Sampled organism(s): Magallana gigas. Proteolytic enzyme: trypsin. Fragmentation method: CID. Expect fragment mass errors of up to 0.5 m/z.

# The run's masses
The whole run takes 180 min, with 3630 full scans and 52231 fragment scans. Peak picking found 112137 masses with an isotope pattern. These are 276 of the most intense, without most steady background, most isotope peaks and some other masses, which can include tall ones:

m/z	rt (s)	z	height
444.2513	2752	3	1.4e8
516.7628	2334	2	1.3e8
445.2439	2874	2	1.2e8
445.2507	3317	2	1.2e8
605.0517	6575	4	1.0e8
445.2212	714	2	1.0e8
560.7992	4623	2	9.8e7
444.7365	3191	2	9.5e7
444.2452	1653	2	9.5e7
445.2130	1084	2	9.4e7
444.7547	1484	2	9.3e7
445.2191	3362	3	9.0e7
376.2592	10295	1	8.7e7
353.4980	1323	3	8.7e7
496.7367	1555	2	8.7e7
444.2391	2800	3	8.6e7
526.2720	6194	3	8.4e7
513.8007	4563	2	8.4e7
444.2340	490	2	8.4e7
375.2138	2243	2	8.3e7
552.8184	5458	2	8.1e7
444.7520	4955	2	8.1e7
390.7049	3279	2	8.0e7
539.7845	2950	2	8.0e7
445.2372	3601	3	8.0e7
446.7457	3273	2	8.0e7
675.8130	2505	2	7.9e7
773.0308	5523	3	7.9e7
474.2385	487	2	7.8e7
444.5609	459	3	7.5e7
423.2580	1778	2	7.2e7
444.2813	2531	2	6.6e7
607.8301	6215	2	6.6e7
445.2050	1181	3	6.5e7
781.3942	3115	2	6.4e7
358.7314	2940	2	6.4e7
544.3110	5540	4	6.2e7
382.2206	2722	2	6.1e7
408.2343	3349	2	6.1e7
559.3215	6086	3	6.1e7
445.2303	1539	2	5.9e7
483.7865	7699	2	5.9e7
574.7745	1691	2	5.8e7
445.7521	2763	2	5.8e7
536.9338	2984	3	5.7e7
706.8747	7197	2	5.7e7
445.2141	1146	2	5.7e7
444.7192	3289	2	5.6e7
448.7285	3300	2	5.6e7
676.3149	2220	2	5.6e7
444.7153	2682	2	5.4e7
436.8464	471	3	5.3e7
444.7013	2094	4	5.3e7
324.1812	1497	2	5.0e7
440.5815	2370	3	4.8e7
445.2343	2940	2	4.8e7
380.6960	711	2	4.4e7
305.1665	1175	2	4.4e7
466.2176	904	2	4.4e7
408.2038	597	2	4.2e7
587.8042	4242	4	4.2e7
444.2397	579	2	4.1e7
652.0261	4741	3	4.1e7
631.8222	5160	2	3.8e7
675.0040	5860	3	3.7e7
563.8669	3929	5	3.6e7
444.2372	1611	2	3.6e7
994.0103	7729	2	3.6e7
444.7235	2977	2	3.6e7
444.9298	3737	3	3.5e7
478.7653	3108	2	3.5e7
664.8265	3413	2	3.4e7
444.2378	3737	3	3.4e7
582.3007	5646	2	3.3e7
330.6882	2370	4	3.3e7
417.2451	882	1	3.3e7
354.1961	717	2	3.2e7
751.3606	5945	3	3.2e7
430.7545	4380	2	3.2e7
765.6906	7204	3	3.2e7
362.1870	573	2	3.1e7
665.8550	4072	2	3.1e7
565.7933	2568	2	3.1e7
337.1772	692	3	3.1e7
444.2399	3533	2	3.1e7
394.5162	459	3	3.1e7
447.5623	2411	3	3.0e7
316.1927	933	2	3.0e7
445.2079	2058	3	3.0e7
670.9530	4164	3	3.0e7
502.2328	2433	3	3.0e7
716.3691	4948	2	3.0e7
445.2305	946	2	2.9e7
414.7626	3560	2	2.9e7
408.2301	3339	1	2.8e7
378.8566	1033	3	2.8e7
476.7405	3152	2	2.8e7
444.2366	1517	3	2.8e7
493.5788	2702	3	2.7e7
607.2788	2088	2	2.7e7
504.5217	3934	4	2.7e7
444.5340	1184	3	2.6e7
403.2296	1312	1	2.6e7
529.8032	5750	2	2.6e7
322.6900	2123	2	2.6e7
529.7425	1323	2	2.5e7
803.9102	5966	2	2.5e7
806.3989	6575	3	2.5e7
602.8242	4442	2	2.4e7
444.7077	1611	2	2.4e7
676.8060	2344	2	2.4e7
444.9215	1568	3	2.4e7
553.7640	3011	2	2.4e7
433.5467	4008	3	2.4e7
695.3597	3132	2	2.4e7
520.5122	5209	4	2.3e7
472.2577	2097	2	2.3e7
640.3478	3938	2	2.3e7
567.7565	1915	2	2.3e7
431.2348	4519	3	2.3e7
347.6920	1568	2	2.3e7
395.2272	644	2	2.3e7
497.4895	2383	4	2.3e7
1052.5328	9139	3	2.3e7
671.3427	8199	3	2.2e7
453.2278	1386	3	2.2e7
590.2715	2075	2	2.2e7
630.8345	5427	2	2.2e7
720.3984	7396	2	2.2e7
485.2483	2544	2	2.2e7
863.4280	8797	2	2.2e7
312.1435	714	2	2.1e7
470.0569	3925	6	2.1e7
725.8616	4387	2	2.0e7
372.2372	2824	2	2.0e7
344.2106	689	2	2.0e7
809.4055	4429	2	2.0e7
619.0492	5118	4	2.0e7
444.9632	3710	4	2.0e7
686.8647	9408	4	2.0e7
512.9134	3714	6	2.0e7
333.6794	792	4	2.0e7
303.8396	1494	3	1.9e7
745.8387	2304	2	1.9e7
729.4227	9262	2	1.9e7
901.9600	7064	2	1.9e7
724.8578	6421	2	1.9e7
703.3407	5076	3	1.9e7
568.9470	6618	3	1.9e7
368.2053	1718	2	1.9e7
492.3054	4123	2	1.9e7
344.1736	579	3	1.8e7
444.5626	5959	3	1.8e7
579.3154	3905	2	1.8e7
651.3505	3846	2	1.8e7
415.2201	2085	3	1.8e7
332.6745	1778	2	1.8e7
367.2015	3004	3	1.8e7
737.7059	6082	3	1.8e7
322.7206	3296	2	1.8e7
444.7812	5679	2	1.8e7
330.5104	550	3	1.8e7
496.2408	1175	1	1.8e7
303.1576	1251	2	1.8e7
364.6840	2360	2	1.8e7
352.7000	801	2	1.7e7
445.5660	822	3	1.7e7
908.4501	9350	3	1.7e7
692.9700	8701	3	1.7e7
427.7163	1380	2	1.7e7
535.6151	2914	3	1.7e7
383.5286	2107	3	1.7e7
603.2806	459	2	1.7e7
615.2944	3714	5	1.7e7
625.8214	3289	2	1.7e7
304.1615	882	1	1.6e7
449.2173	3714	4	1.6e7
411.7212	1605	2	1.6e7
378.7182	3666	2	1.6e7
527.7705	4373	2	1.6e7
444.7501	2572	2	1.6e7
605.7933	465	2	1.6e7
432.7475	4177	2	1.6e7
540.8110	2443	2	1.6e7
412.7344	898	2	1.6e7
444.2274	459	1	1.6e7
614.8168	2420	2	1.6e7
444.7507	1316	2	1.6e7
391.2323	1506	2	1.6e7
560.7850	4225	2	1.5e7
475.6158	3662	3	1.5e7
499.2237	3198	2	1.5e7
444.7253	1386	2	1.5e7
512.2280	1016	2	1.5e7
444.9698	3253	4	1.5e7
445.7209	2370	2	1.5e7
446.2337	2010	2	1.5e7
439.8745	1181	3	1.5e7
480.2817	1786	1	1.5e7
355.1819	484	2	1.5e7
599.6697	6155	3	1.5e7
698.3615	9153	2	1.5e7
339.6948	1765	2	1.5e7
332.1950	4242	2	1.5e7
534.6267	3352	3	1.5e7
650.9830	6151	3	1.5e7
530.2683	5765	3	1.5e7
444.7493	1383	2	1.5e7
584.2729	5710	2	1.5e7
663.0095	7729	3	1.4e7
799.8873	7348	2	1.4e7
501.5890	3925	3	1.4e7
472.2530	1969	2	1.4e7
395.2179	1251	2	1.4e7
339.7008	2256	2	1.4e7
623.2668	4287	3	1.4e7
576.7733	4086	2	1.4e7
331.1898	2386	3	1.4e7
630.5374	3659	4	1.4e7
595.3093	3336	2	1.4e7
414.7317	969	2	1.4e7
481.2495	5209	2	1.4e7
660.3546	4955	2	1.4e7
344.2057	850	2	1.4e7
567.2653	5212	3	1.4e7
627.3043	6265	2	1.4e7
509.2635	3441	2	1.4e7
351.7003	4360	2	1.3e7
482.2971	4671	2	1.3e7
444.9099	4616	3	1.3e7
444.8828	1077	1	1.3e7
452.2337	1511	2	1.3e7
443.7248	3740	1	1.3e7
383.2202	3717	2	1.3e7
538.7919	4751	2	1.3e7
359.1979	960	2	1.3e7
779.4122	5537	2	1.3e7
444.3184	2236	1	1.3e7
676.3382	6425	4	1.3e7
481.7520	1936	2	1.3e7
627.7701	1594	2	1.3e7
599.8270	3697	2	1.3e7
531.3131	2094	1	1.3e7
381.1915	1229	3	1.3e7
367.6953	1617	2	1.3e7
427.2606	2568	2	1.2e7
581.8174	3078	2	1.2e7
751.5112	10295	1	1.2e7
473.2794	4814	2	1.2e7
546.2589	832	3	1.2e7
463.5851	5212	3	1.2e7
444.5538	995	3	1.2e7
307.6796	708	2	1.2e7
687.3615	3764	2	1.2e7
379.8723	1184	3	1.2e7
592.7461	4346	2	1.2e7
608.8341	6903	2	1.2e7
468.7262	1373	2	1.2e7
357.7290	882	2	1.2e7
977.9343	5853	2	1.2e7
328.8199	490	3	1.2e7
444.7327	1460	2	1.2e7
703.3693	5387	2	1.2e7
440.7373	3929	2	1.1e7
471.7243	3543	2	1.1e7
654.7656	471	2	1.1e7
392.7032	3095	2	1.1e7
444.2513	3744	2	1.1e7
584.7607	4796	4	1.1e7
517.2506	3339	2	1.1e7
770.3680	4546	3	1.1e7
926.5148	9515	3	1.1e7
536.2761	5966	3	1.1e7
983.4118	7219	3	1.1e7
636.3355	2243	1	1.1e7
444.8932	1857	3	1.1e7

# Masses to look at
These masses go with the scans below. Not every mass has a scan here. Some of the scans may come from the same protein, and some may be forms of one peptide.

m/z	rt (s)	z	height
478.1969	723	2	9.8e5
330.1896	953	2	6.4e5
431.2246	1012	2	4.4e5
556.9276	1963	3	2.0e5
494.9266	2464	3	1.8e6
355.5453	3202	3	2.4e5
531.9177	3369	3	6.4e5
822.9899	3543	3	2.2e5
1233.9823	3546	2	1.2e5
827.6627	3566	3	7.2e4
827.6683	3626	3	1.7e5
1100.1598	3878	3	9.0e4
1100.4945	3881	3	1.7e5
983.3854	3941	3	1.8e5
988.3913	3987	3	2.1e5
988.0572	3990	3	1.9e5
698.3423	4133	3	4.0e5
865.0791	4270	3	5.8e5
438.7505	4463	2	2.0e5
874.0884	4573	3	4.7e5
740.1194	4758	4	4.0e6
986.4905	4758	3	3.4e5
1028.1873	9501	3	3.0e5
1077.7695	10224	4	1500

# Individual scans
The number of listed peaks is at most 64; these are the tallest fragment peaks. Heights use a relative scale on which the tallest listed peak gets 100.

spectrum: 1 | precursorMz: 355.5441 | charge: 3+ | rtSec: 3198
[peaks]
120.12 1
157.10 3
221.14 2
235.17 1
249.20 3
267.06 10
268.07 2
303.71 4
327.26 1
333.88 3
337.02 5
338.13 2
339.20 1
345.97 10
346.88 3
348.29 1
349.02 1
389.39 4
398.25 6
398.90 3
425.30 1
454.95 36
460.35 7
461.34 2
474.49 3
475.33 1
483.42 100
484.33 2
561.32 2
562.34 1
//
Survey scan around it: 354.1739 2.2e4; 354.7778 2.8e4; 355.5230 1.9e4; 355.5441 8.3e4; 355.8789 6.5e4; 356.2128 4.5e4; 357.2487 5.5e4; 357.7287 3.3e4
Rank 1: VGIELQHIR, 0.99
From: Ubiquitin-like domain-containing protein (CGI_10005871, K1PW64, Magallana gigas)
Annotation: 333.88 -> y5^2+, 398.25 -> y6^2+, 454.95 -> y7^2+, 483.42 -> y8^2+

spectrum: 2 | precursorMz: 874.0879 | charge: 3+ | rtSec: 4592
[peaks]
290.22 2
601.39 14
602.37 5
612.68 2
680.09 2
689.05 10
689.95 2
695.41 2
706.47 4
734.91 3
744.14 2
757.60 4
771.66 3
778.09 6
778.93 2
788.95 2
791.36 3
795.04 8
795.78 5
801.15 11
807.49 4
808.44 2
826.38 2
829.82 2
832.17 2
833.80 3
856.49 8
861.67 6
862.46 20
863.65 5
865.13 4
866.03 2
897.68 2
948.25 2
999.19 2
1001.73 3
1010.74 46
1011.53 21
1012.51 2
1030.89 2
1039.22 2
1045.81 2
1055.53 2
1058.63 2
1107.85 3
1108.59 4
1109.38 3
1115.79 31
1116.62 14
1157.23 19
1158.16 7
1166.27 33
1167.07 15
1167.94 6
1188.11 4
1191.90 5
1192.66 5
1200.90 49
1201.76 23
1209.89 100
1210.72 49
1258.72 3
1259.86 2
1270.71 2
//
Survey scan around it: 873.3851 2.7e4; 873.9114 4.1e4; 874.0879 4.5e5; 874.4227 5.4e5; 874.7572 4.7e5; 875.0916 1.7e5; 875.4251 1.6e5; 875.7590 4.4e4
Rank 1: YLQPHTTSD[+14.0157]NSPLSHTPEPLTSPS, 0.70; YLQPHTTSDNSPLSHTPE[+14.0157]PLTSPS, 0.05
Too few site-determining ions to place the modification firmly.
From: CRAL-TRIO domain-containing protein (A0A8W8P1S2, Magallana gigas), if the peptide is right
Annotation, assuming the first: 601.39 -> y6, 602.37 -> y6 M+1, 734.91 -> b13^2+, 801.15 -> b22-NH3^3+ or b22-H2O^3+, 897.68 -> b16^2+, 1010.74 -> b18^2+, 1108.59 -> y21^2+, 1115.79 -> b20^2+, 1157.23 -> b21-H2O^2+, 1166.27 -> b21^2+, 1200.90 -> b22-H2O^2+, 1209.89 -> b22^2+, 1258.72 -> b11, 1259.86 -> b11 M+1

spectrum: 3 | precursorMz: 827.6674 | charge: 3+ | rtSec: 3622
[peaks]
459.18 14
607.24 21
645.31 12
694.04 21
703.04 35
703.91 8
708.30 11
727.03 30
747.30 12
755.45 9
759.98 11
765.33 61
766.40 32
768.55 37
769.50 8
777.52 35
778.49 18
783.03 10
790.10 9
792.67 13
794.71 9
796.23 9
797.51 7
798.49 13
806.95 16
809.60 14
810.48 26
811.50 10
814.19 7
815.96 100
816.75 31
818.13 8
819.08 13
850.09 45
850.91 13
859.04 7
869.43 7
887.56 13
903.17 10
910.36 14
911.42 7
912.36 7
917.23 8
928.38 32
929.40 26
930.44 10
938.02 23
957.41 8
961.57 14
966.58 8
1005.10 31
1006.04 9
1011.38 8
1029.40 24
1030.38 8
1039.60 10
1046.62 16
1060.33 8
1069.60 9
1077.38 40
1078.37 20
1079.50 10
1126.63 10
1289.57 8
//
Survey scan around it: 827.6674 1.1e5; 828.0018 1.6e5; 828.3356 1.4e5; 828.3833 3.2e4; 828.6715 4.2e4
Rank 1: QGSLC[+71.0371]NQDC[+57.0215]PDYTYGTGC[+57.0215]NEK, 0.35
From: Uncharacterized protein (A0A8W8N9C6, Magallana gigas), if the peptide is right
Annotation: 607.24 -> y5, 645.31 -> b11^2+ or y11-H2O^2+, 703.04 -> y12^2+, 708.30 -> y6, 727.03 -> b12^2+, 747.30 -> y7-H2O, 765.33 -> y7, 766.40 -> y7 M+1, 768.55 -> b13-H2O^2+, 777.52 -> b13^2+, 783.03 -> y13^2+, 850.09 -> b14-H2O^2+, 859.04 -> b14^2+, 887.56 -> b15^2+, 910.36 -> y8-H2O, 917.23 -> b8, 928.38 -> y8, 938.02 -> b16^2+, 957.41 -> b17-H2O^2+, 961.57 -> y16^2+, 966.58 -> b17^2+, 1011.38 -> y9-H2O, 1029.40 -> y9, 1030.38 -> y9 M+1, 1046.62 -> b18^2+, 1060.33 -> b9-NH3, 1077.38 -> b9, 1078.37 -> b9 M+1, 1289.57 -> b11

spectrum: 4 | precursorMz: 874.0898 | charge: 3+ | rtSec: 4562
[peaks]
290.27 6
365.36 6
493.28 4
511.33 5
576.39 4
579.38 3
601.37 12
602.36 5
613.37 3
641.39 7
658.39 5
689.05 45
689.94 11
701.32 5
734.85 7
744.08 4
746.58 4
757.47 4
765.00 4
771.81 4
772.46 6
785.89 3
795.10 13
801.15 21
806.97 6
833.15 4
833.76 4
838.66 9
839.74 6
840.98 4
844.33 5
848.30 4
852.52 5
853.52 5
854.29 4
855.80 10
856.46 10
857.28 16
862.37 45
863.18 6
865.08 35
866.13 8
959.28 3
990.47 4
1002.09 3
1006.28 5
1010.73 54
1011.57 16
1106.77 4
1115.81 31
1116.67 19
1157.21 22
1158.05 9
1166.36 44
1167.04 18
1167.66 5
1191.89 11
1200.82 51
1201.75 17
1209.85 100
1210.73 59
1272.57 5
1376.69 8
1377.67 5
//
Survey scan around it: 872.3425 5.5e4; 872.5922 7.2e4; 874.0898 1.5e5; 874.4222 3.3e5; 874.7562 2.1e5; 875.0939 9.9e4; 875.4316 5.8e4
Rank 1: YLQPHTTSDNSPLSHTPE[+14.0157]PLTSPS, 0.35
From: CRAL-TRIO domain-containing protein (A0A8W8P1S2, Magallana gigas), if the peptide is right
Annotation: 579.38 -> b10^2+, 601.37 -> y6, 602.36 -> y6 M+1, 689.05 -> y13^2+, 1010.73 -> b18^2+, 1115.81 -> b20^2+, 1157.21 -> b21-H2O^2+ or b10, 1166.36 -> y11 or b21^2+, 1209.85 -> b22^2+, 1376.69 -> y13, 1377.67 -> y13 M+1

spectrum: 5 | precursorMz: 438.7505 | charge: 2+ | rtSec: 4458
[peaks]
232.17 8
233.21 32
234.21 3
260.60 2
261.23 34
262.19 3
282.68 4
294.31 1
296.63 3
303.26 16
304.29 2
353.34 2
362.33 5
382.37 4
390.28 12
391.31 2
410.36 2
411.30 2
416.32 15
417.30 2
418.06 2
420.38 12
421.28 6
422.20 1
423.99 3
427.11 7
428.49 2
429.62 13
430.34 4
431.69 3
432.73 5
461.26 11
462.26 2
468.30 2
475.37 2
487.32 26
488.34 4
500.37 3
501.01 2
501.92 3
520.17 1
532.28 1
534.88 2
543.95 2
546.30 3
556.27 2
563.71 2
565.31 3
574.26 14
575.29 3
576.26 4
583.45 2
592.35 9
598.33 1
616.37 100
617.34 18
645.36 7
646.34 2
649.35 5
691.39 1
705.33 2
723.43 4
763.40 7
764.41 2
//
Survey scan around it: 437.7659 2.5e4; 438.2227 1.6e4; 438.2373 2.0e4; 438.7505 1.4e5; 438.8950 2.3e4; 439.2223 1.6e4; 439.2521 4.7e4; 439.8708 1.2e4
Rank 1: IFEALAGR, 0.99
From: Ubiquitin-like domain-containing protein (CGI_10005871, K1PW64, Magallana gigas)
Annotation: 232.17 -> y2, 233.21 -> a2, 261.23 -> b2, 303.26 -> y3, 362.33 -> a3, 390.28 -> b3, 391.31 -> b3 M+1, 416.32 -> y4, 417.30 -> y4 M+1, 429.62 -> precursor-H2O^2+, 461.26 -> b4, 462.26 -> b4 M+1, 487.32 -> y5, 488.34 -> y5 M+1, 546.30 -> a5, 556.27 -> b5-H2O, 574.26 -> b5, 575.29 -> b5 M+1, 616.37 -> y6, 617.34 -> y6 M+1, 645.36 -> b6, 646.34 -> b6 M+1, 763.40 -> y7, 764.41 -> y7 M+1

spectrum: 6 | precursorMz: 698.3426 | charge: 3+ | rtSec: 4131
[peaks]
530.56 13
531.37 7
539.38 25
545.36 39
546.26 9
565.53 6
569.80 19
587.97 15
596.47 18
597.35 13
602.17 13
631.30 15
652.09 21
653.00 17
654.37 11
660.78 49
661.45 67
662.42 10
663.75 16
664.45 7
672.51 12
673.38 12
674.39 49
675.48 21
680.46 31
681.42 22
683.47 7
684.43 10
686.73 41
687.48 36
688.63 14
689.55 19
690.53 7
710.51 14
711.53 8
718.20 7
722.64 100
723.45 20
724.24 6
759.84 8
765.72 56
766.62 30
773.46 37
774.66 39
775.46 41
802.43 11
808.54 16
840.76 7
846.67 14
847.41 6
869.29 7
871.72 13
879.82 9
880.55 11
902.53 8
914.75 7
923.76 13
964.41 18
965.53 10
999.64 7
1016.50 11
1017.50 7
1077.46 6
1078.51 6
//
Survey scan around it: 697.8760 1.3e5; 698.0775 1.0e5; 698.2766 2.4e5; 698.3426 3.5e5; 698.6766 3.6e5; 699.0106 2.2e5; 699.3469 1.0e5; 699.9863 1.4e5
Rank 1: RNQGSEYELNEVEPLSTK, 0.99
From: Uncharacterized protein (A0A8W8N9C6, Magallana gigas) (or a close relative)
Annotation: 539.38 -> b9^2+, 545.36 -> y5, 546.26 -> y5 M+1, 565.53 -> y10^2+, 596.47 -> b10^2+, 654.37 -> b6-H2O, 660.78 -> b11^2+, 672.51 -> b6, 674.39 -> y6, 675.48 -> y6 M+1, 710.51 -> b12^2+, 773.46 -> y7, 774.66 -> b13^2+, 902.53 -> y8, 923.76 -> b16^2+, 964.41 -> b8, 965.53 -> b8 M+1, 1016.50 -> y9, 1017.50 -> y9 M+1, 1077.46 -> b9

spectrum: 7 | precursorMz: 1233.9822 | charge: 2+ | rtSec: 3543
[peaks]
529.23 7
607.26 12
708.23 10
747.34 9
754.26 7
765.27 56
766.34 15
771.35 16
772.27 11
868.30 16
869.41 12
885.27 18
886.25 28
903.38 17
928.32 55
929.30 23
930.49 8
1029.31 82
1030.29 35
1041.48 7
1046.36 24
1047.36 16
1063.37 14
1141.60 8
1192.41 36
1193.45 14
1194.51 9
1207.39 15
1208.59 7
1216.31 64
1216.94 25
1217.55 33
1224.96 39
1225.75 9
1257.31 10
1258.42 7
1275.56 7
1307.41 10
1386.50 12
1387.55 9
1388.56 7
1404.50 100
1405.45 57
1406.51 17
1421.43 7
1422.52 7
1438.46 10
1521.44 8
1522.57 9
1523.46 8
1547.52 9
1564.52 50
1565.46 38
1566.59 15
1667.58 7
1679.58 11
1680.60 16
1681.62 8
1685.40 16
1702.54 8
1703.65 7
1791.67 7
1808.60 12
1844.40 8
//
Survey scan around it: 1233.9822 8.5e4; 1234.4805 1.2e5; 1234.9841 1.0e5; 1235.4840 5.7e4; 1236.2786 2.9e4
Rank 1: QGSLC[+57.0215]NQDC[+57.0215]PDYTYGTGC[+57.0215]NEK, 0.99
From: Uncharacterized protein (A0A8W8N9C6, Magallana gigas)
Annotation: 529.23 -> b5-NH3, 607.26 -> y5, 708.23 -> y6, 747.34 -> y7-H2O, 765.27 -> y7, 766.34 -> y7 M+1, 771.35 -> b7-NH3, 885.27 -> b8-H2O, 886.25 -> b8-NH3, 903.38 -> b8, 928.32 -> y8, 929.30 -> y8 M+1, 1029.31 -> y9, 1030.29 -> y9 M+1, 1041.48 -> y17^2+, 1046.36 -> b9-NH3, 1047.36 -> b9-NH3 M+1, 1063.37 -> b9, 1141.60 -> y19^2+, 1192.41 -> y10, 1193.45 -> y10 M+1, 1224.96 -> precursor-H2O^2+, 1257.31 -> b11-H2O, 1275.56 -> b11, 1307.41 -> y11, 1386.50 -> y12-H2O, 1387.55 -> y12-H2O M+1, 1404.50 -> y12, 1405.45 -> y12 M+1, 1421.43 -> b12-NH3, 1422.52 -> b12-NH3 M+1, 1438.46 -> b12, 1521.44 -> b13-H2O, 1522.57 -> b13-NH3, 1523.46 -> b13-NH3 M+1, 1547.52 -> y13-NH3, 1564.52 -> y13, 1565.46 -> y13 M+1, 1679.58 -> y14, 1702.54 -> b14, 1703.65 -> b14 M+1

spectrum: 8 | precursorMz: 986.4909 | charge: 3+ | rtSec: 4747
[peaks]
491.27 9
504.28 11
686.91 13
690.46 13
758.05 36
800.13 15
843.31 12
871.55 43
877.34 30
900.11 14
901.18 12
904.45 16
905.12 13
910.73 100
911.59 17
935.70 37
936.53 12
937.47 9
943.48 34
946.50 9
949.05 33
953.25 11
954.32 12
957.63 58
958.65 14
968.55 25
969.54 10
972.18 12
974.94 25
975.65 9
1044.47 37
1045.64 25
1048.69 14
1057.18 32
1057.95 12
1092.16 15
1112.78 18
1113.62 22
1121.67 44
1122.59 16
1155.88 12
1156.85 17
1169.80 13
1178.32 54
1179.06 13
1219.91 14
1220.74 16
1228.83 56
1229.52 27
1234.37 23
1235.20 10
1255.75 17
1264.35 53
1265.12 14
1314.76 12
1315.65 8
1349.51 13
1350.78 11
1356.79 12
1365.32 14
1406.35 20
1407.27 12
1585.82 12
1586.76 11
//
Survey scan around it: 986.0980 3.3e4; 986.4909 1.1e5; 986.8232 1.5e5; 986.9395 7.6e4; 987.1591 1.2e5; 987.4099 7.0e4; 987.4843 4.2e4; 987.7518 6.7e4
Rank 1: IDTTATLENEKRPEAEDTPLLEQTDK, 0.99
From: Uncharacterized protein (A0A8W8N9C6, Magallana gigas)
Annotation: 491.27 -> y4, 686.91 -> b12^2+, 800.13 -> b14^2+, 843.31 -> y22^3+, 871.55 -> y15^2+, 900.11 -> b16^2+, 910.73 -> y24^3+, 935.70 -> y16^2+, 943.48 -> y8, 957.63 -> b17^2+, 1044.47 -> y9, 1045.64 -> y9 M+1, 1057.18 -> y18^2+, 1121.67 -> y19^2+, 1169.80 -> b21^2+, 1178.32 -> y20^2+, 1228.83 -> y21^2+, 1234.37 -> b22^2+, 1264.35 -> y22^2+, 1314.76 -> y23^2+, 1365.32 -> y24^2+, 1406.35 -> b25^2+, 1585.82 -> y14, 1586.76 -> y14 M+1

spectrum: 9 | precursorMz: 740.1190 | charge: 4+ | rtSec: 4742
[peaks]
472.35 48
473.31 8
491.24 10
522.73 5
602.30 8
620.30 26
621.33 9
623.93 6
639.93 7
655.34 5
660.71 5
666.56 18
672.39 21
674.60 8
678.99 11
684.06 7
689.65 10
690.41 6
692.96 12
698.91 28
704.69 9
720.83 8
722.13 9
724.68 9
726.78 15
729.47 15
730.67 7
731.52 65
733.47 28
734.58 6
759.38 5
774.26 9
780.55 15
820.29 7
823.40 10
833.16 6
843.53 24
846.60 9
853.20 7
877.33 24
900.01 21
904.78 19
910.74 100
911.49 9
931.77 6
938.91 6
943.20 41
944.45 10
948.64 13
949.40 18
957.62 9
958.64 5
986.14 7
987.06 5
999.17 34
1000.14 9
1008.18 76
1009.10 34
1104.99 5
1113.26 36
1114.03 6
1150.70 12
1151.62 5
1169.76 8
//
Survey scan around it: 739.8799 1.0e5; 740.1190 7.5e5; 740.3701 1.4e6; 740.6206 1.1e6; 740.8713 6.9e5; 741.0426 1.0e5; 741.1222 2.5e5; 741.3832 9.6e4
Same neutral mass as scan 8, in a different charge state and at about the same time. Recurring here: that scan's b16^2+, b17^2+, b21^2+, y4 and y24^3+.
Rank 1: IDTTATLENEKRPEAEDTPLLEQTDK, 0.90
From: Uncharacterized protein (A0A8W8N9C6, Magallana gigas)
Annotation: 472.35 -> y8^2+, 491.24 -> y4, 602.30 -> y5-H2O, 620.30 -> y5, 621.33 -> y5 M+1, 733.47 -> y6, 734.58 -> y6 M+1, 823.40 -> b22^3+, 846.60 -> y7, 900.01 -> b16^2+, 910.74 -> y24^3+, 948.64 -> b17-H2O^2+, 957.62 -> b17^2+, 999.17 -> b18-H2O^2+, 1008.18 -> b18^2+, 1113.26 -> b20^2+, 1169.76 -> b21^2+

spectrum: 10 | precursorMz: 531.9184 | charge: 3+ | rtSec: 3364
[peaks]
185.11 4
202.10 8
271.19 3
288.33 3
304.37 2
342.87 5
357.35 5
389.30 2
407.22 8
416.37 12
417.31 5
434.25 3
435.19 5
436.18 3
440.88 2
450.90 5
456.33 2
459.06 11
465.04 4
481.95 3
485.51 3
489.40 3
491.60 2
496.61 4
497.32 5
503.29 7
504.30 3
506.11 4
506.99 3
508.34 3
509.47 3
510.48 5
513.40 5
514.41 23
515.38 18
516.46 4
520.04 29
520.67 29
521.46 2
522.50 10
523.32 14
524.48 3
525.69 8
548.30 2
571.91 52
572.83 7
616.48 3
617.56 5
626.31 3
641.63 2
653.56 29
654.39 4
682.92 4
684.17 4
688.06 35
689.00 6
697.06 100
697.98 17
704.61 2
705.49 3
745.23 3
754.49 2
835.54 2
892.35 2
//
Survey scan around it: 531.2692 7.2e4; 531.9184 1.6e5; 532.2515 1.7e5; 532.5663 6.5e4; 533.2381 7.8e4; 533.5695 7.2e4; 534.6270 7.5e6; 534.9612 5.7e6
Rank 1: SNSYLETDIDTAHK, 0.99
From: Uncharacterized protein (A0A8W8N9C6, Magallana gigas)
Annotation: 202.10 -> b2, 450.90 -> y8^2+, 456.33 -> y4, 459.06 -> y12-H2O^3+, 571.91 -> y10^2+, 653.56 -> y11^2+, 688.06 -> y12-H2O^2+, 697.06 -> y12^2+

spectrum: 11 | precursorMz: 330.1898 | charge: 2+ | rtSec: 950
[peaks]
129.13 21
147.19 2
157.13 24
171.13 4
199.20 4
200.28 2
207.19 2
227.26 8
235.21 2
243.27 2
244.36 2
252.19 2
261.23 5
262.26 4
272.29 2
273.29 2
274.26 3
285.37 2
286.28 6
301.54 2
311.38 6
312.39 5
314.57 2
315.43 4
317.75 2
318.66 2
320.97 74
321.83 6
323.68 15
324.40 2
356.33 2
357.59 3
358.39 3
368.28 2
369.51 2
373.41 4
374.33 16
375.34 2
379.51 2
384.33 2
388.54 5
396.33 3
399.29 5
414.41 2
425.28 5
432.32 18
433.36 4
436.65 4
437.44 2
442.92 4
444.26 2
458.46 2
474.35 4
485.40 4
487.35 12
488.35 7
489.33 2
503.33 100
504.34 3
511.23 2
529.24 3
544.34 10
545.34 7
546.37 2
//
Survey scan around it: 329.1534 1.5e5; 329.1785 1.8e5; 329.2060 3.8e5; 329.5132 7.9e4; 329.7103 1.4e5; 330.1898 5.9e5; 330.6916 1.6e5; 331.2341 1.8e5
Rank 1: GVEIGGK, 0.95
From: CRAL-TRIO domain-containing protein (A0A8W8P1S2, Magallana gigas)
Annotation: 129.13 -> a2 or y1-H2O, 147.19 -> y1, 157.13 -> b2, 261.23 -> y3, 286.28 -> b3, 320.97 -> precursor-H2O^2+, 374.33 -> y4, 375.34 -> y4 M+1, 399.29 -> b4, 503.33 -> y5, 504.34 -> y5 M+1

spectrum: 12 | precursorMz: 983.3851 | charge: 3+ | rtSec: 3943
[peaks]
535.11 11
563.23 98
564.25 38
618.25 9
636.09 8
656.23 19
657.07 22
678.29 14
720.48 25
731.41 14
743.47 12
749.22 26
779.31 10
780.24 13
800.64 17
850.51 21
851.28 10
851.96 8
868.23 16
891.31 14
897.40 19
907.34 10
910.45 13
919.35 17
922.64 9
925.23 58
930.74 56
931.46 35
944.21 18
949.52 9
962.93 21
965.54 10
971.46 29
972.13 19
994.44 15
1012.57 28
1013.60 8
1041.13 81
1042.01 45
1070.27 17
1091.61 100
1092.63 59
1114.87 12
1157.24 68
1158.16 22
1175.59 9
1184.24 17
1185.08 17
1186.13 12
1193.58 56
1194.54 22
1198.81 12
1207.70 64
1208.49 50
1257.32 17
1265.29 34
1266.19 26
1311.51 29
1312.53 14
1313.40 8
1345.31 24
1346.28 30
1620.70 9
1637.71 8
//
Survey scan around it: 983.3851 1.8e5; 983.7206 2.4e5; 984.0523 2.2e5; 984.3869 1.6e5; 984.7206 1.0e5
Rank 1: TGTC[+57.0215]DTMTGYC[+57.0215]TC[+57.0215]KPGYSQTDPMC[+57.0215]R, 0.99
From: Uncharacterized protein (A0A8W8N9C6, Magallana gigas) (or a close relative)
Annotation: 535.11 -> b5, 563.23 -> y4, 564.25 -> y4 M+1, 618.25 -> b6-H2O, 636.09 -> b6, 656.23 -> y11^2+, 678.29 -> y5, 720.48 -> y12^2+, 749.22 -> b7-H2O, 779.31 -> y6, 800.64 -> y13^2+, 868.23 -> b8, 907.34 -> y7, 925.23 -> b9, 930.74 -> y15^2+ or y23^3+, 994.44 -> y8, 1012.57 -> y16^2+ or b18-H2O^2+, 1041.13 -> y17^2+, 1070.27 -> b10-H2O, 1091.61 -> y18^2+, 1157.24 -> y9 or y19^2+, 1193.58 -> b21^2+, 1207.70 -> y20^2+, 1265.29 -> y21^2+, 1311.51 -> y11, 1312.53 -> y11 M+1, 1345.31 -> y22^2+, 1637.71 -> b14

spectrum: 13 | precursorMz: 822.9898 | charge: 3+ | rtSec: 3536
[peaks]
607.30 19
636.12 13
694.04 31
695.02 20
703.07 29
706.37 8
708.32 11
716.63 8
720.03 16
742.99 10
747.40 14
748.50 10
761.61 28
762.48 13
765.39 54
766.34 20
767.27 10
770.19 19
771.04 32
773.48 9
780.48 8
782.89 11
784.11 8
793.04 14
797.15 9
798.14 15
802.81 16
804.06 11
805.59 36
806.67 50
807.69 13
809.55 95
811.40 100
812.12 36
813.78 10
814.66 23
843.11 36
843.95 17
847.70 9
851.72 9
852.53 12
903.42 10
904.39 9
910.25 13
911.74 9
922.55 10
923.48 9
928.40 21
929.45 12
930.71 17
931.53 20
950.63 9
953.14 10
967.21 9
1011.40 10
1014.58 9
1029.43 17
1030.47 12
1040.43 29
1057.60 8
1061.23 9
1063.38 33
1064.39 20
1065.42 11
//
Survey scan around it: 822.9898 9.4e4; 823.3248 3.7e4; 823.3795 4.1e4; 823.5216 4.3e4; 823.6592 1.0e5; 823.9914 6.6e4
Same neutral mass as scan 7, at another charge and at about the same time. The peaks in common include that scan's b8, b9, y5, y6, y7, y8 and y9.
Rank 1: QGSLC[+57.0215]NQDC[+57.0215]PDYTYGTGC[+57.0215]NEK, 0.90
From: Uncharacterized protein (A0A8W8N9C6, Magallana gigas)
Annotation: 607.30 -> y5, 703.07 -> y12^2+, 708.32 -> y6, 720.03 -> b12^2+, 765.39 -> y7, 766.34 -> y7 M+1, 782.89 -> y13^2+, 843.11 -> b14-H2O^2+, 903.42 -> b8, 928.40 -> y8, 929.45 -> y8 M+1, 1011.40 -> y9-H2O, 1029.43 -> y9, 1030.47 -> y9 M+1, 1063.38 -> b9, 1064.39 -> b9 M+1

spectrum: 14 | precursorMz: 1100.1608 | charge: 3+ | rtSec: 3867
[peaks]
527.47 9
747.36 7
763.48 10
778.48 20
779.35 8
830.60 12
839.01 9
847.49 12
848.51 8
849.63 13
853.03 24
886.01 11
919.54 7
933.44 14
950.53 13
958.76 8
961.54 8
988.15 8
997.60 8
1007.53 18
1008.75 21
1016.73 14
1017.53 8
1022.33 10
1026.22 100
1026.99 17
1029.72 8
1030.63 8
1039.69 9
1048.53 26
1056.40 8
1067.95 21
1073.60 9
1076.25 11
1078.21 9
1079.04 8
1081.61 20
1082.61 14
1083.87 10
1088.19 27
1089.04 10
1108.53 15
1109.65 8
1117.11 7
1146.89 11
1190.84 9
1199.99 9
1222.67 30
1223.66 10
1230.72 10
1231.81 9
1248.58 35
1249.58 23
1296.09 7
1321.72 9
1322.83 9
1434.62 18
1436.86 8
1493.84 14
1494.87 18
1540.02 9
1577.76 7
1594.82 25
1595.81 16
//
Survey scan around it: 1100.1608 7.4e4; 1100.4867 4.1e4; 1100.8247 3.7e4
Rank 1: DTGKEESTAETVGEGNVTGDVNTGTASEGETAGK, 0.99
From: Uncharacterized protein (A0A8W8N9C6, Magallana gigas)
Annotation: 747.36 -> b7, 778.48 -> y8, 779.35 -> y8 M+1, 847.49 -> y18^2+, 853.03 -> b17^2+, 919.54 -> b9, 950.53 -> y10, 997.60 -> y21^2+, 1007.53 -> y11, 1026.22 -> y22^2+, 1048.53 -> b10, 1108.53 -> y12, 1109.65 -> y12 M+1, 1117.11 -> y24-H2O^2+, 1146.89 -> b23^2+, 1190.84 -> y25^2+, 1222.67 -> y13, 1223.66 -> y13 M+1, 1230.72 -> b12-H2O, 1231.81 -> b12-H2O M+1, 1248.58 -> b12, 1249.58 -> b12 M+1, 1321.72 -> y14, 1322.83 -> y14 M+1, 1434.62 -> b14, 1436.86 -> y15, 1493.84 -> y16, 1594.82 -> y17, 1595.81 -> y17 M+1

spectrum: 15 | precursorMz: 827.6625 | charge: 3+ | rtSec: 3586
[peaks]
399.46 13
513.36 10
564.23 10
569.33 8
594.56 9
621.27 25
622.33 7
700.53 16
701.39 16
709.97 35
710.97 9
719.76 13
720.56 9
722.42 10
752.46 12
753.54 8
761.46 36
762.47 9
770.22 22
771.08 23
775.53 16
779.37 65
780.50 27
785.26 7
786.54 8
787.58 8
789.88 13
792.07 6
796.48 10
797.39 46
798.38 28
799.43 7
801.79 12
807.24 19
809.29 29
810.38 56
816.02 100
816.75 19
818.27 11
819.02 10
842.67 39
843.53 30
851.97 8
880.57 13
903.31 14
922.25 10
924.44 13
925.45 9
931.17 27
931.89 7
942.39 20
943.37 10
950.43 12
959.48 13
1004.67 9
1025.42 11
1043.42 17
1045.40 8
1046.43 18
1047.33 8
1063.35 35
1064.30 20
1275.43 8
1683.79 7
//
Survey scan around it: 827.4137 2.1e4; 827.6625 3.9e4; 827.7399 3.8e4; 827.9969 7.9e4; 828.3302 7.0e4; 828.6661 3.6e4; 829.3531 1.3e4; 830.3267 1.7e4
Rank 1: QGSLC[+57.0215]NQDC[+57.0215]PDYTYGTGC[+71.0371]NEK, 0.35
From: Uncharacterized protein (A0A8W8N9C6, Magallana gigas), if the peptide is right
Annotation: 564.23 -> y4, 621.27 -> y5, 622.33 -> y5 M+1, 709.97 -> y12^2+, 719.76 -> b12^2+, 722.42 -> y6, 761.46 -> b13-H2O^2+, 779.37 -> y7, 780.50 -> y7 M+1, 789.88 -> y13^2+, 842.67 -> b14-H2O^2+, 851.97 -> b14^2+, 880.57 -> b15^2+, 903.31 -> b8, 924.44 -> y8-H2O, 925.45 -> y8-H2O M+1, 931.17 -> b16^2+, 942.39 -> y8, 943.37 -> y8 M+1, 950.43 -> b17-H2O^2+, 959.48 -> b17^2+ or y16-H2O^2+, 1025.42 -> y9-H2O, 1043.42 -> y9, 1045.40 -> b9-H2O, 1046.43 -> b18^2+ or b9-NH3, 1063.35 -> b9, 1064.30 -> b9 M+1, 1275.43 -> b11

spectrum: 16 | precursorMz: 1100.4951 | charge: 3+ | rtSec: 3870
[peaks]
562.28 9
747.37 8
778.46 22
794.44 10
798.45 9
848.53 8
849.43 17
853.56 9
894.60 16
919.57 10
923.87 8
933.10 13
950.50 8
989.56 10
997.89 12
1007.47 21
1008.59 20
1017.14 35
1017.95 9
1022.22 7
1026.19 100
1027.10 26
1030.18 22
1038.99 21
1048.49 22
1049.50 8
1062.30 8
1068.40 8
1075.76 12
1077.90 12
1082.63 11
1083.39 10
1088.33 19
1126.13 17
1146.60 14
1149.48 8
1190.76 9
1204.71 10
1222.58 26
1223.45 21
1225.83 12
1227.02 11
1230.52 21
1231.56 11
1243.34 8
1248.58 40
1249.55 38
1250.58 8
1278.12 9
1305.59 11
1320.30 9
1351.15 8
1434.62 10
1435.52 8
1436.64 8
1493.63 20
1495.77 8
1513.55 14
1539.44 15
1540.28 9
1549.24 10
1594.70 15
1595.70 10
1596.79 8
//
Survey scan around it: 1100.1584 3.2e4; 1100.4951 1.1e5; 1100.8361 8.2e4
Rank 1: DTGKEESTAETVGEGNVTGDVNTGTASEGETAGK picked at isotope +1, 0.99
From: Uncharacterized protein (A0A8W8N9C6, Magallana gigas)
Annotation: 562.28 -> y6, 747.37 -> b7, 778.46 -> y8, 848.53 -> b8, 849.43 -> y9, 894.60 -> b18-H2O^2+, 919.57 -> b9, 933.10 -> y20^2+, 950.50 -> y10, 989.56 -> b20^2+ or y11-H2O, 1007.47 -> y11, 1017.14 -> y22-H2O^2+, 1026.19 -> y22^2+, 1030.18 -> b21-H2O^2+, 1038.99 -> b21^2+, 1048.49 -> b10, 1049.50 -> b10 M+1, 1075.76 -> y23^2+, 1126.13 -> y24^2+, 1146.60 -> b23^2+, 1149.48 -> b11, 1190.76 -> y25^2+, 1222.58 -> y13, 1223.45 -> y13 M+1, 1225.83 -> b25^2+ or y26^2+, 1248.58 -> b12, 1249.55 -> b12 M+1, 1305.59 -> b13, 1320.30 -> y28^2+, 1434.62 -> b14, 1435.52 -> b14 M+1, 1436.64 -> y15, 1493.63 -> y16, 1513.55 -> y31^2+, 1594.70 -> y17, 1595.70 -> y17 M+1

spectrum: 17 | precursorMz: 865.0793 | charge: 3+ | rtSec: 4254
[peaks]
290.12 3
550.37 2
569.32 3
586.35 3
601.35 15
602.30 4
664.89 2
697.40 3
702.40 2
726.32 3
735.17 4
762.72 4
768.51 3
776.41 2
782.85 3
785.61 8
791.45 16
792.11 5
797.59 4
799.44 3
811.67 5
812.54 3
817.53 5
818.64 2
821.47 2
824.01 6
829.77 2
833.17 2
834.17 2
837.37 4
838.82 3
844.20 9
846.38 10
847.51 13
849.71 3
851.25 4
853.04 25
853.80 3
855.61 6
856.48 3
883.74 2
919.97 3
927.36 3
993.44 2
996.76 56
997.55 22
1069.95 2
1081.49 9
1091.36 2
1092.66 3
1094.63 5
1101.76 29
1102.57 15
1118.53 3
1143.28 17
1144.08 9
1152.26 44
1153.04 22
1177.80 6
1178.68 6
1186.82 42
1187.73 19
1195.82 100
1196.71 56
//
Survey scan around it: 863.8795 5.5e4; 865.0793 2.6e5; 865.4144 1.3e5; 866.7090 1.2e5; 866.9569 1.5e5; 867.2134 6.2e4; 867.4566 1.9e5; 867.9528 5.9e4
Rank 1: YLQPHTTSDNSPLSHSPEPLTSPS picked at isotope +1, 0.85
From: a variant or close relative of CRAL-TRIO domain-containing protein (A0A8W8P1S2, Magallana gigas)
Annotation: 290.12 -> y3, 601.35 -> y6, 602.30 -> y6 M+1, 833.17 -> y16^2+, 996.76 -> b18^2+, 1094.63 -> y21^2+, 1101.76 -> b20^2+, 1143.28 -> b21-H2O^2+, 1152.26 -> b21^2+, 1186.82 -> b22-H2O^2+, 1195.82 -> b22^2+

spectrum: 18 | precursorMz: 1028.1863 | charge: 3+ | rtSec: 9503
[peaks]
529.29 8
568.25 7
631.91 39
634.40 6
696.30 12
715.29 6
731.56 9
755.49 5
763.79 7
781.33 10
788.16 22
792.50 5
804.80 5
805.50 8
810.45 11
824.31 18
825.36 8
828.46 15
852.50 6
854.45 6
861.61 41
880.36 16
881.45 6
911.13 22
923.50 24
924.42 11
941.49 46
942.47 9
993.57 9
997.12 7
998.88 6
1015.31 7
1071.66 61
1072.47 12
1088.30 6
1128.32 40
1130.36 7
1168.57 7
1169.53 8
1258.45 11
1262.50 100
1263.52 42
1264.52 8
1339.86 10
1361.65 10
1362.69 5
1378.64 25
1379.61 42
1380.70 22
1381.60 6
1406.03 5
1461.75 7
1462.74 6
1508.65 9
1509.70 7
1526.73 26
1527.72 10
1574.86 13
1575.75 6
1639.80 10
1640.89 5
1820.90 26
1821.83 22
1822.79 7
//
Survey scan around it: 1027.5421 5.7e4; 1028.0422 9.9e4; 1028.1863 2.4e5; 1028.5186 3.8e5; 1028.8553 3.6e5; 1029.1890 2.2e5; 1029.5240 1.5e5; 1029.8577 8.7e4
Rank 1: SLSELGQIIPMEYIFVPELVQQYDDR, 0.90
From: CRAL-TRIO domain-containing protein (A0A8W8P1S2, Magallana gigas)
Annotation: 568.25 -> y4, 631.91 -> y10^2+, 696.30 -> y5, 715.29 -> b7, 731.56 -> b13^2+, 788.16 -> b14^2+, 810.45 -> b8-H2O, 824.31 -> y6, 825.36 -> y6 M+1, 828.46 -> b8, 852.50 -> b15-H2O^2+, 861.61 -> b15^2+, 911.13 -> b16^2+, 923.50 -> y7 or b9-H2O, 941.49 -> b9, 942.47 -> b9 M+1, 1071.66 -> y17^2+, 1128.32 -> y18^2+, 1130.36 -> b20^2+, 1169.53 -> b11, 1258.45 -> b22^2+, 1262.50 -> y10, 1263.52 -> y10 M+1, 1339.86 -> b23^2+, 1361.65 -> y11, 1362.69 -> y11 M+1, 1461.75 -> b13, 1462.74 -> b13 M+1, 1508.65 -> y12, 1509.70 -> y12 M+1, 1574.86 -> b14, 1575.75 -> b14 M+1, 1820.90 -> b16, 1821.83 -> b16 M+1

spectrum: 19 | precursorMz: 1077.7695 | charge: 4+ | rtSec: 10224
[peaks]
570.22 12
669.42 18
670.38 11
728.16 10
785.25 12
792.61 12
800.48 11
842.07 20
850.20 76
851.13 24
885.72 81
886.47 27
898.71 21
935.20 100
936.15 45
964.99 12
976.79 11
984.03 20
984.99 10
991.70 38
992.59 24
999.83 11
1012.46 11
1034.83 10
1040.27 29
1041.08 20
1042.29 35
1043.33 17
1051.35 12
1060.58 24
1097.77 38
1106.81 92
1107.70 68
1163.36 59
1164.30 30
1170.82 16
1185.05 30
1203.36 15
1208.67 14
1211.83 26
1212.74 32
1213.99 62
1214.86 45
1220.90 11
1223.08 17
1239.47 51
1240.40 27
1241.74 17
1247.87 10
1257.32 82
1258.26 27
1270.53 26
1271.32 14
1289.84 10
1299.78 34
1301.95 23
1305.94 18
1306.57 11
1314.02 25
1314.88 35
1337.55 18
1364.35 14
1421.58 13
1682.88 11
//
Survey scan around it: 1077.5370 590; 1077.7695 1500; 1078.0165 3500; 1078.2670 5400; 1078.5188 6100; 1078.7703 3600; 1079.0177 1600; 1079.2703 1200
Rank 1: DYQYVMDNLFMYVISTLETLVAEDYMIVYFHGATPR, 0.90
From: CRAL-TRIO domain-containing protein (A0A8W8P1S2, Magallana gigas)
Annotation: 570.22 -> b4, 669.42 -> b5, 728.16 -> y12^2+, 785.25 -> y7 or y13^2+, 800.48 -> b6, 850.20 -> y14^2+, 885.72 -> y15^2+, 935.20 -> y16^2+, 991.70 -> y17^2+, 1012.46 -> b8-NH3, 1042.29 -> y18^2+, 1106.81 -> y19^2+, 1163.36 -> y20^2+, 1211.83 -> b20-H2O^2+, 1213.99 -> y21^2+ or y31^3+, 1220.90 -> b20^2+, 1257.32 -> y22^2+, 1270.53 -> b21^2+, 1305.94 -> b22^2+, 1314.02 -> y23^2+, 1682.88 -> b13

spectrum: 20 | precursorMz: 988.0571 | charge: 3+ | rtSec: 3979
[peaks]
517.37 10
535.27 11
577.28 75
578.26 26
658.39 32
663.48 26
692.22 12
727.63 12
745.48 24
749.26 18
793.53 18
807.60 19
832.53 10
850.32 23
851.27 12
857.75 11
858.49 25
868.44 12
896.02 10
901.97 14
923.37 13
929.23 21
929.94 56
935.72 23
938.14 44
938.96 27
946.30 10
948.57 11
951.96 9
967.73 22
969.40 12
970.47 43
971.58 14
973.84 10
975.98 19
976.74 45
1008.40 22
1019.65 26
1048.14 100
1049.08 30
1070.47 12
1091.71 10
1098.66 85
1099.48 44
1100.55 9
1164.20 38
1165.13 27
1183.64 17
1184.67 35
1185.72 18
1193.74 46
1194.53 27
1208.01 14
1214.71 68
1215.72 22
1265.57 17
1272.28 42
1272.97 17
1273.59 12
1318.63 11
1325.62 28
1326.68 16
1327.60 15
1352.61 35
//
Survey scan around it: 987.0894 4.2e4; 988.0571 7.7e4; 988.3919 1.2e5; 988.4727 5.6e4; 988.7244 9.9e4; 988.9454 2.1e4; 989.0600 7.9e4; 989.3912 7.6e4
Compared with scan 12, this peptide measures about 14.02 Da heavier. Recurring here: scan 12's b5 and b21^2+. Moved by the same mass: scan 12's y4 to 577.28, y5 to 692.22, y6 to 793.53, y8 to 1008.40, y11 to 1325.62.
Rank 1: TGTC[+57.0215]DTMTGYC[+57.0215]TC[+57.0215]KPGYSQTDPMC[+57.0215]R[+14.0157], 0.50; TGTC[+57.0215]DTMTGYC[+57.0215]TC[+57.0215]KPGYSQTD[+14.0157]PMC[+57.0215]R, 0.35
Too few site-determining ions to place the modification firmly.
From: Uncharacterized protein (A0A8W8N9C6, Magallana gigas) (or a close relative)
Annotation, assuming the first: 535.27 -> b5, 577.28 -> y4, 578.26 -> y4 M+1, 663.48 -> y11^2+, 692.22 -> y5, 727.63 -> y12^2+, 749.26 -> b7-H2O, 793.53 -> y6, 807.60 -> y13^2+, 850.32 -> b8-H2O, 851.27 -> b8-H2O M+1, 857.75 -> y14^2+, 901.97 -> y22^3+, 938.14 -> y15^2+, 1008.40 -> y8, 1019.65 -> y16^2+, 1048.14 -> y17^2+, 1070.47 -> b10-H2O, 1098.66 -> y18^2+, 1164.20 -> y19^2+, 1184.67 -> b21-H2O^2+, 1193.74 -> b21^2+, 1214.71 -> y20^2+, 1272.28 -> y21^2+, 1325.62 -> y11, 1326.68 -> y11 M+1

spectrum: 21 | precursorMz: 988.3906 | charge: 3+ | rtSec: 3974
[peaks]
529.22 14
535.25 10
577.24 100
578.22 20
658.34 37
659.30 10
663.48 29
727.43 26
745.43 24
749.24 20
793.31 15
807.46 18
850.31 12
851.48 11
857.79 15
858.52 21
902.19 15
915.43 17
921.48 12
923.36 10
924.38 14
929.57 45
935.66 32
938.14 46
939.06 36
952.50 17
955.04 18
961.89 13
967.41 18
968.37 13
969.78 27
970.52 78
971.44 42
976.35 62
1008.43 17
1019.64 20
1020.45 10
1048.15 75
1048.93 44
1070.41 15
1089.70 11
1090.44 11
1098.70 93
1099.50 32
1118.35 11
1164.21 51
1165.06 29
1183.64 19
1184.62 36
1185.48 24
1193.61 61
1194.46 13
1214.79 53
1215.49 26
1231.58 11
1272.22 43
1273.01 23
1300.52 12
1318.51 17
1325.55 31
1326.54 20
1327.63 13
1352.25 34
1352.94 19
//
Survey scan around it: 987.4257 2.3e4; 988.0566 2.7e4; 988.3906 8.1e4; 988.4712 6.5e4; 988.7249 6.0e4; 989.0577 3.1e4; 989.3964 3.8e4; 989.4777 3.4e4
Rank 1: TGTC[+57.0215]NTMTGYC[+57.0215]TC[+57.0215]KPGYSQTDPM[+15.9949]C[+57.0215]R, 0.85
From: Uncharacterized protein (A0A8W8N9C6, Magallana gigas)
Annotation: 749.24 -> b7-NH3, 902.19 -> y22^3+, 923.36 -> y7, 924.38 -> b9, 955.04 -> y24^3+, 1070.41 -> b10-NH3, 1215.49 -> y20^2+, 1352.94 -> y22^2+

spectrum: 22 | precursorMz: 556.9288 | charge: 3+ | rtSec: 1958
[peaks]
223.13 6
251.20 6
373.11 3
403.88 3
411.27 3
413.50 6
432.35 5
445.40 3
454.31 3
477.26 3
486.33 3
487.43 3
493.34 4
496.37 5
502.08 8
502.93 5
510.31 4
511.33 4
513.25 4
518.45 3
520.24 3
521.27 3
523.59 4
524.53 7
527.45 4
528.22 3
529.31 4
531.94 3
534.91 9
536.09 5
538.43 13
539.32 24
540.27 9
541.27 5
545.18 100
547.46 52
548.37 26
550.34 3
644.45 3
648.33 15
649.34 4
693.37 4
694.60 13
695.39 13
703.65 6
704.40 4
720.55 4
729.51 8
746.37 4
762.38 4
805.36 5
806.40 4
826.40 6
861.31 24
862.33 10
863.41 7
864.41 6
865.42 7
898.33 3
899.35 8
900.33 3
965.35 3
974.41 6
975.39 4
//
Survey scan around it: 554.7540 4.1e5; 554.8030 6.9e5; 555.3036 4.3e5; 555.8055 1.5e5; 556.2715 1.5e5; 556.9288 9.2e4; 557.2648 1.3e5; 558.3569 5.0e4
Rank 1: VYTGDAAQTNPTESSK, 0.90
From: Uncharacterized protein (A0A8W8N9C6, Magallana gigas)
Annotation: 496.37 -> y9^2+, 531.94 -> y10^2+, 648.33 -> y6, 649.34 -> y6 M+1, 762.38 -> y7

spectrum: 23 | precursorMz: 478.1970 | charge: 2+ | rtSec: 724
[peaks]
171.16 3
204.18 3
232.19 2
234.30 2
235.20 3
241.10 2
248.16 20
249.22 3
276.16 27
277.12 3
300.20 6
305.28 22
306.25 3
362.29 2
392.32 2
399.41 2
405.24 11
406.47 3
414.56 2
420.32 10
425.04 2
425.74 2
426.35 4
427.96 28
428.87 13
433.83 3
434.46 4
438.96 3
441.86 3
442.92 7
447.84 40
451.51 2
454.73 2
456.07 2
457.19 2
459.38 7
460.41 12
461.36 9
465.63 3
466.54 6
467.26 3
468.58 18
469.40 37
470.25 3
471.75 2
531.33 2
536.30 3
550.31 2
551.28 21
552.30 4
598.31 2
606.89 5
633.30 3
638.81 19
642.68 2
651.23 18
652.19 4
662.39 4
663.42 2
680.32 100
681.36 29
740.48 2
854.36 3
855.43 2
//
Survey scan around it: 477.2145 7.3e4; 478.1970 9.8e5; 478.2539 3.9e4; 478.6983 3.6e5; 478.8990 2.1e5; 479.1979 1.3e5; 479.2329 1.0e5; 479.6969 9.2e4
Rank 1: TC[+71.0371]EMDTGK, 0.90
From: Uncharacterized protein (A0A8W8N9C6, Magallana gigas)
Annotation: 204.18 -> y2, 248.16 -> a2, 276.16 -> b2, 305.28 -> y3, 405.24 -> b3, 420.32 -> y4, 427.96 -> y7^2+, 469.40 -> precursor-H2O^2+, 536.30 -> b4, 551.28 -> y5, 552.30 -> y5 M+1, 633.30 -> b5-H2O, 651.23 -> b5, 652.19 -> b5 M+1, 662.39 -> y6-H2O, 663.42 -> y6-H2O M+1, 680.32 -> y6, 681.36 -> y6 M+1, 854.36 -> y7, 855.43 -> y7 M+1

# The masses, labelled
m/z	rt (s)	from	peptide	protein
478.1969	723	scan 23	TC[+71.0371]EMDTGK	Uncharacterized protein (A0A8W8N9C6)
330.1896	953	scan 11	GVEIGGK	CRAL-TRIO domain-containing protein (A0A8W8P1S2)
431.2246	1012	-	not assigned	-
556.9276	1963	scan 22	VYTGDAAQTNPTESSK	Uncharacterized protein (A0A8W8N9C6)
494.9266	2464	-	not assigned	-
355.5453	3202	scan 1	VGIELQHIR	Ubiquitin-like domain-containing protein (K1PW64)
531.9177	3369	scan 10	SNSYLETDIDTAHK	Uncharacterized protein (A0A8W8N9C6)
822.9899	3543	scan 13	QGSLC[+57.0215]NQDC[+57.0215]PDYTYGTGC[+57.0215]NEK	Uncharacterized protein (A0A8W8N9C6)
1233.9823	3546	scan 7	QGSLC[+57.0215]NQDC[+57.0215]PDYTYGTGC[+57.0215]NEK	Uncharacterized protein (A0A8W8N9C6)
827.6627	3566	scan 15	QGSLC[+57.0215]NQDC[+57.0215]PDYTYGTGC[+71.0371]NEK (only a guess)	Uncharacterized protein (A0A8W8N9C6), if the peptide is right
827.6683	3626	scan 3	QGSLC[+71.0371]NQDC[+57.0215]PDYTYGTGC[+57.0215]NEK (only a guess)	Uncharacterized protein (A0A8W8N9C6), if the peptide is right
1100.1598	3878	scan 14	DTGKEESTAETVGEGNVTGDVNTGTASEGETAGK	Uncharacterized protein (A0A8W8N9C6)
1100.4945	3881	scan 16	DTGKEESTAETVGEGNVTGDVNTGTASEGETAGK picked at isotope +1	Uncharacterized protein (A0A8W8N9C6)
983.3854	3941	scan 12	TGTC[+57.0215]DTMTGYC[+57.0215]TC[+57.0215]KPGYSQTDPMC[+57.0215]R	Uncharacterized protein (A0A8W8N9C6) (or a close relative)
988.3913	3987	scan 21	TGTC[+57.0215]NTMTGYC[+57.0215]TC[+57.0215]KPGYSQTDPM[+15.9949]C[+57.0215]R	Uncharacterized protein (A0A8W8N9C6)
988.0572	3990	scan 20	TGTC[+57.0215]DTMTGYC[+57.0215]TC[+57.0215]KPGYSQTDPMC[+57.0215]R[+14.0157] (site uncertain)	Uncharacterized protein (A0A8W8N9C6) (or a close relative)
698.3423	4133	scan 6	RNQGSEYELNEVEPLSTK	Uncharacterized protein (A0A8W8N9C6) (or a close relative)
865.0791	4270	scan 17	YLQPHTTSDNSPLSHSPEPLTSPS picked at isotope +1	a variant or close relative of CRAL-TRIO domain-containing protein (A0A8W8P1S2)
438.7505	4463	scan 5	IFEALAGR	Ubiquitin-like domain-containing protein (K1PW64)
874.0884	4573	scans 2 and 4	YLQPHTTSD[+14.0157]NSPLSHTPEPLTSPS (uncertain)	CRAL-TRIO domain-containing protein (A0A8W8P1S2), if the peptide is right
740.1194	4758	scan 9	IDTTATLENEKRPEAEDTPLLEQTDK	Uncharacterized protein (A0A8W8N9C6)
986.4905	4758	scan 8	IDTTATLENEKRPEAEDTPLLEQTDK	Uncharacterized protein (A0A8W8N9C6)
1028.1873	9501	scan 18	SLSELGQIIPMEYIFVPELVQQYDDR	CRAL-TRIO domain-containing protein (A0A8W8P1S2)
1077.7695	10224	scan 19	DYQYVMDNLFMYVISTLETLVAEDYMIVYFHGATPR	CRAL-TRIO domain-containing protein (A0A8W8P1S2)

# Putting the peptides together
- Scans 1 and 5: 2 peptides of Ubiquitin-like domain-containing protein (CGI_10005871, K1PW64, Magallana gigas). These scans cover residues 29-45 of its 92 residues.
- Scans 6, 7, 8, 9, 10, 12, 13, 14, 16, 20, 21, 22 and 23: 9 peptides of Uncharacterized protein (A0A8W8N9C6, Magallana gigas). These scans cover residues 553-560, 635-659, 699-719, 793-810, 826-867, 918-951 and 958-971 of its 974 residues. 2 of the peptides could also come from a close relative. Scans 3 and 15 may belong here too.
- Scans 11, 17, 18 and 19: 4 peptides of CRAL-TRIO domain-containing protein (A0A8W8P1S2, Magallana gigas) or of its close relatives. Scans 2 and 4 may belong here too.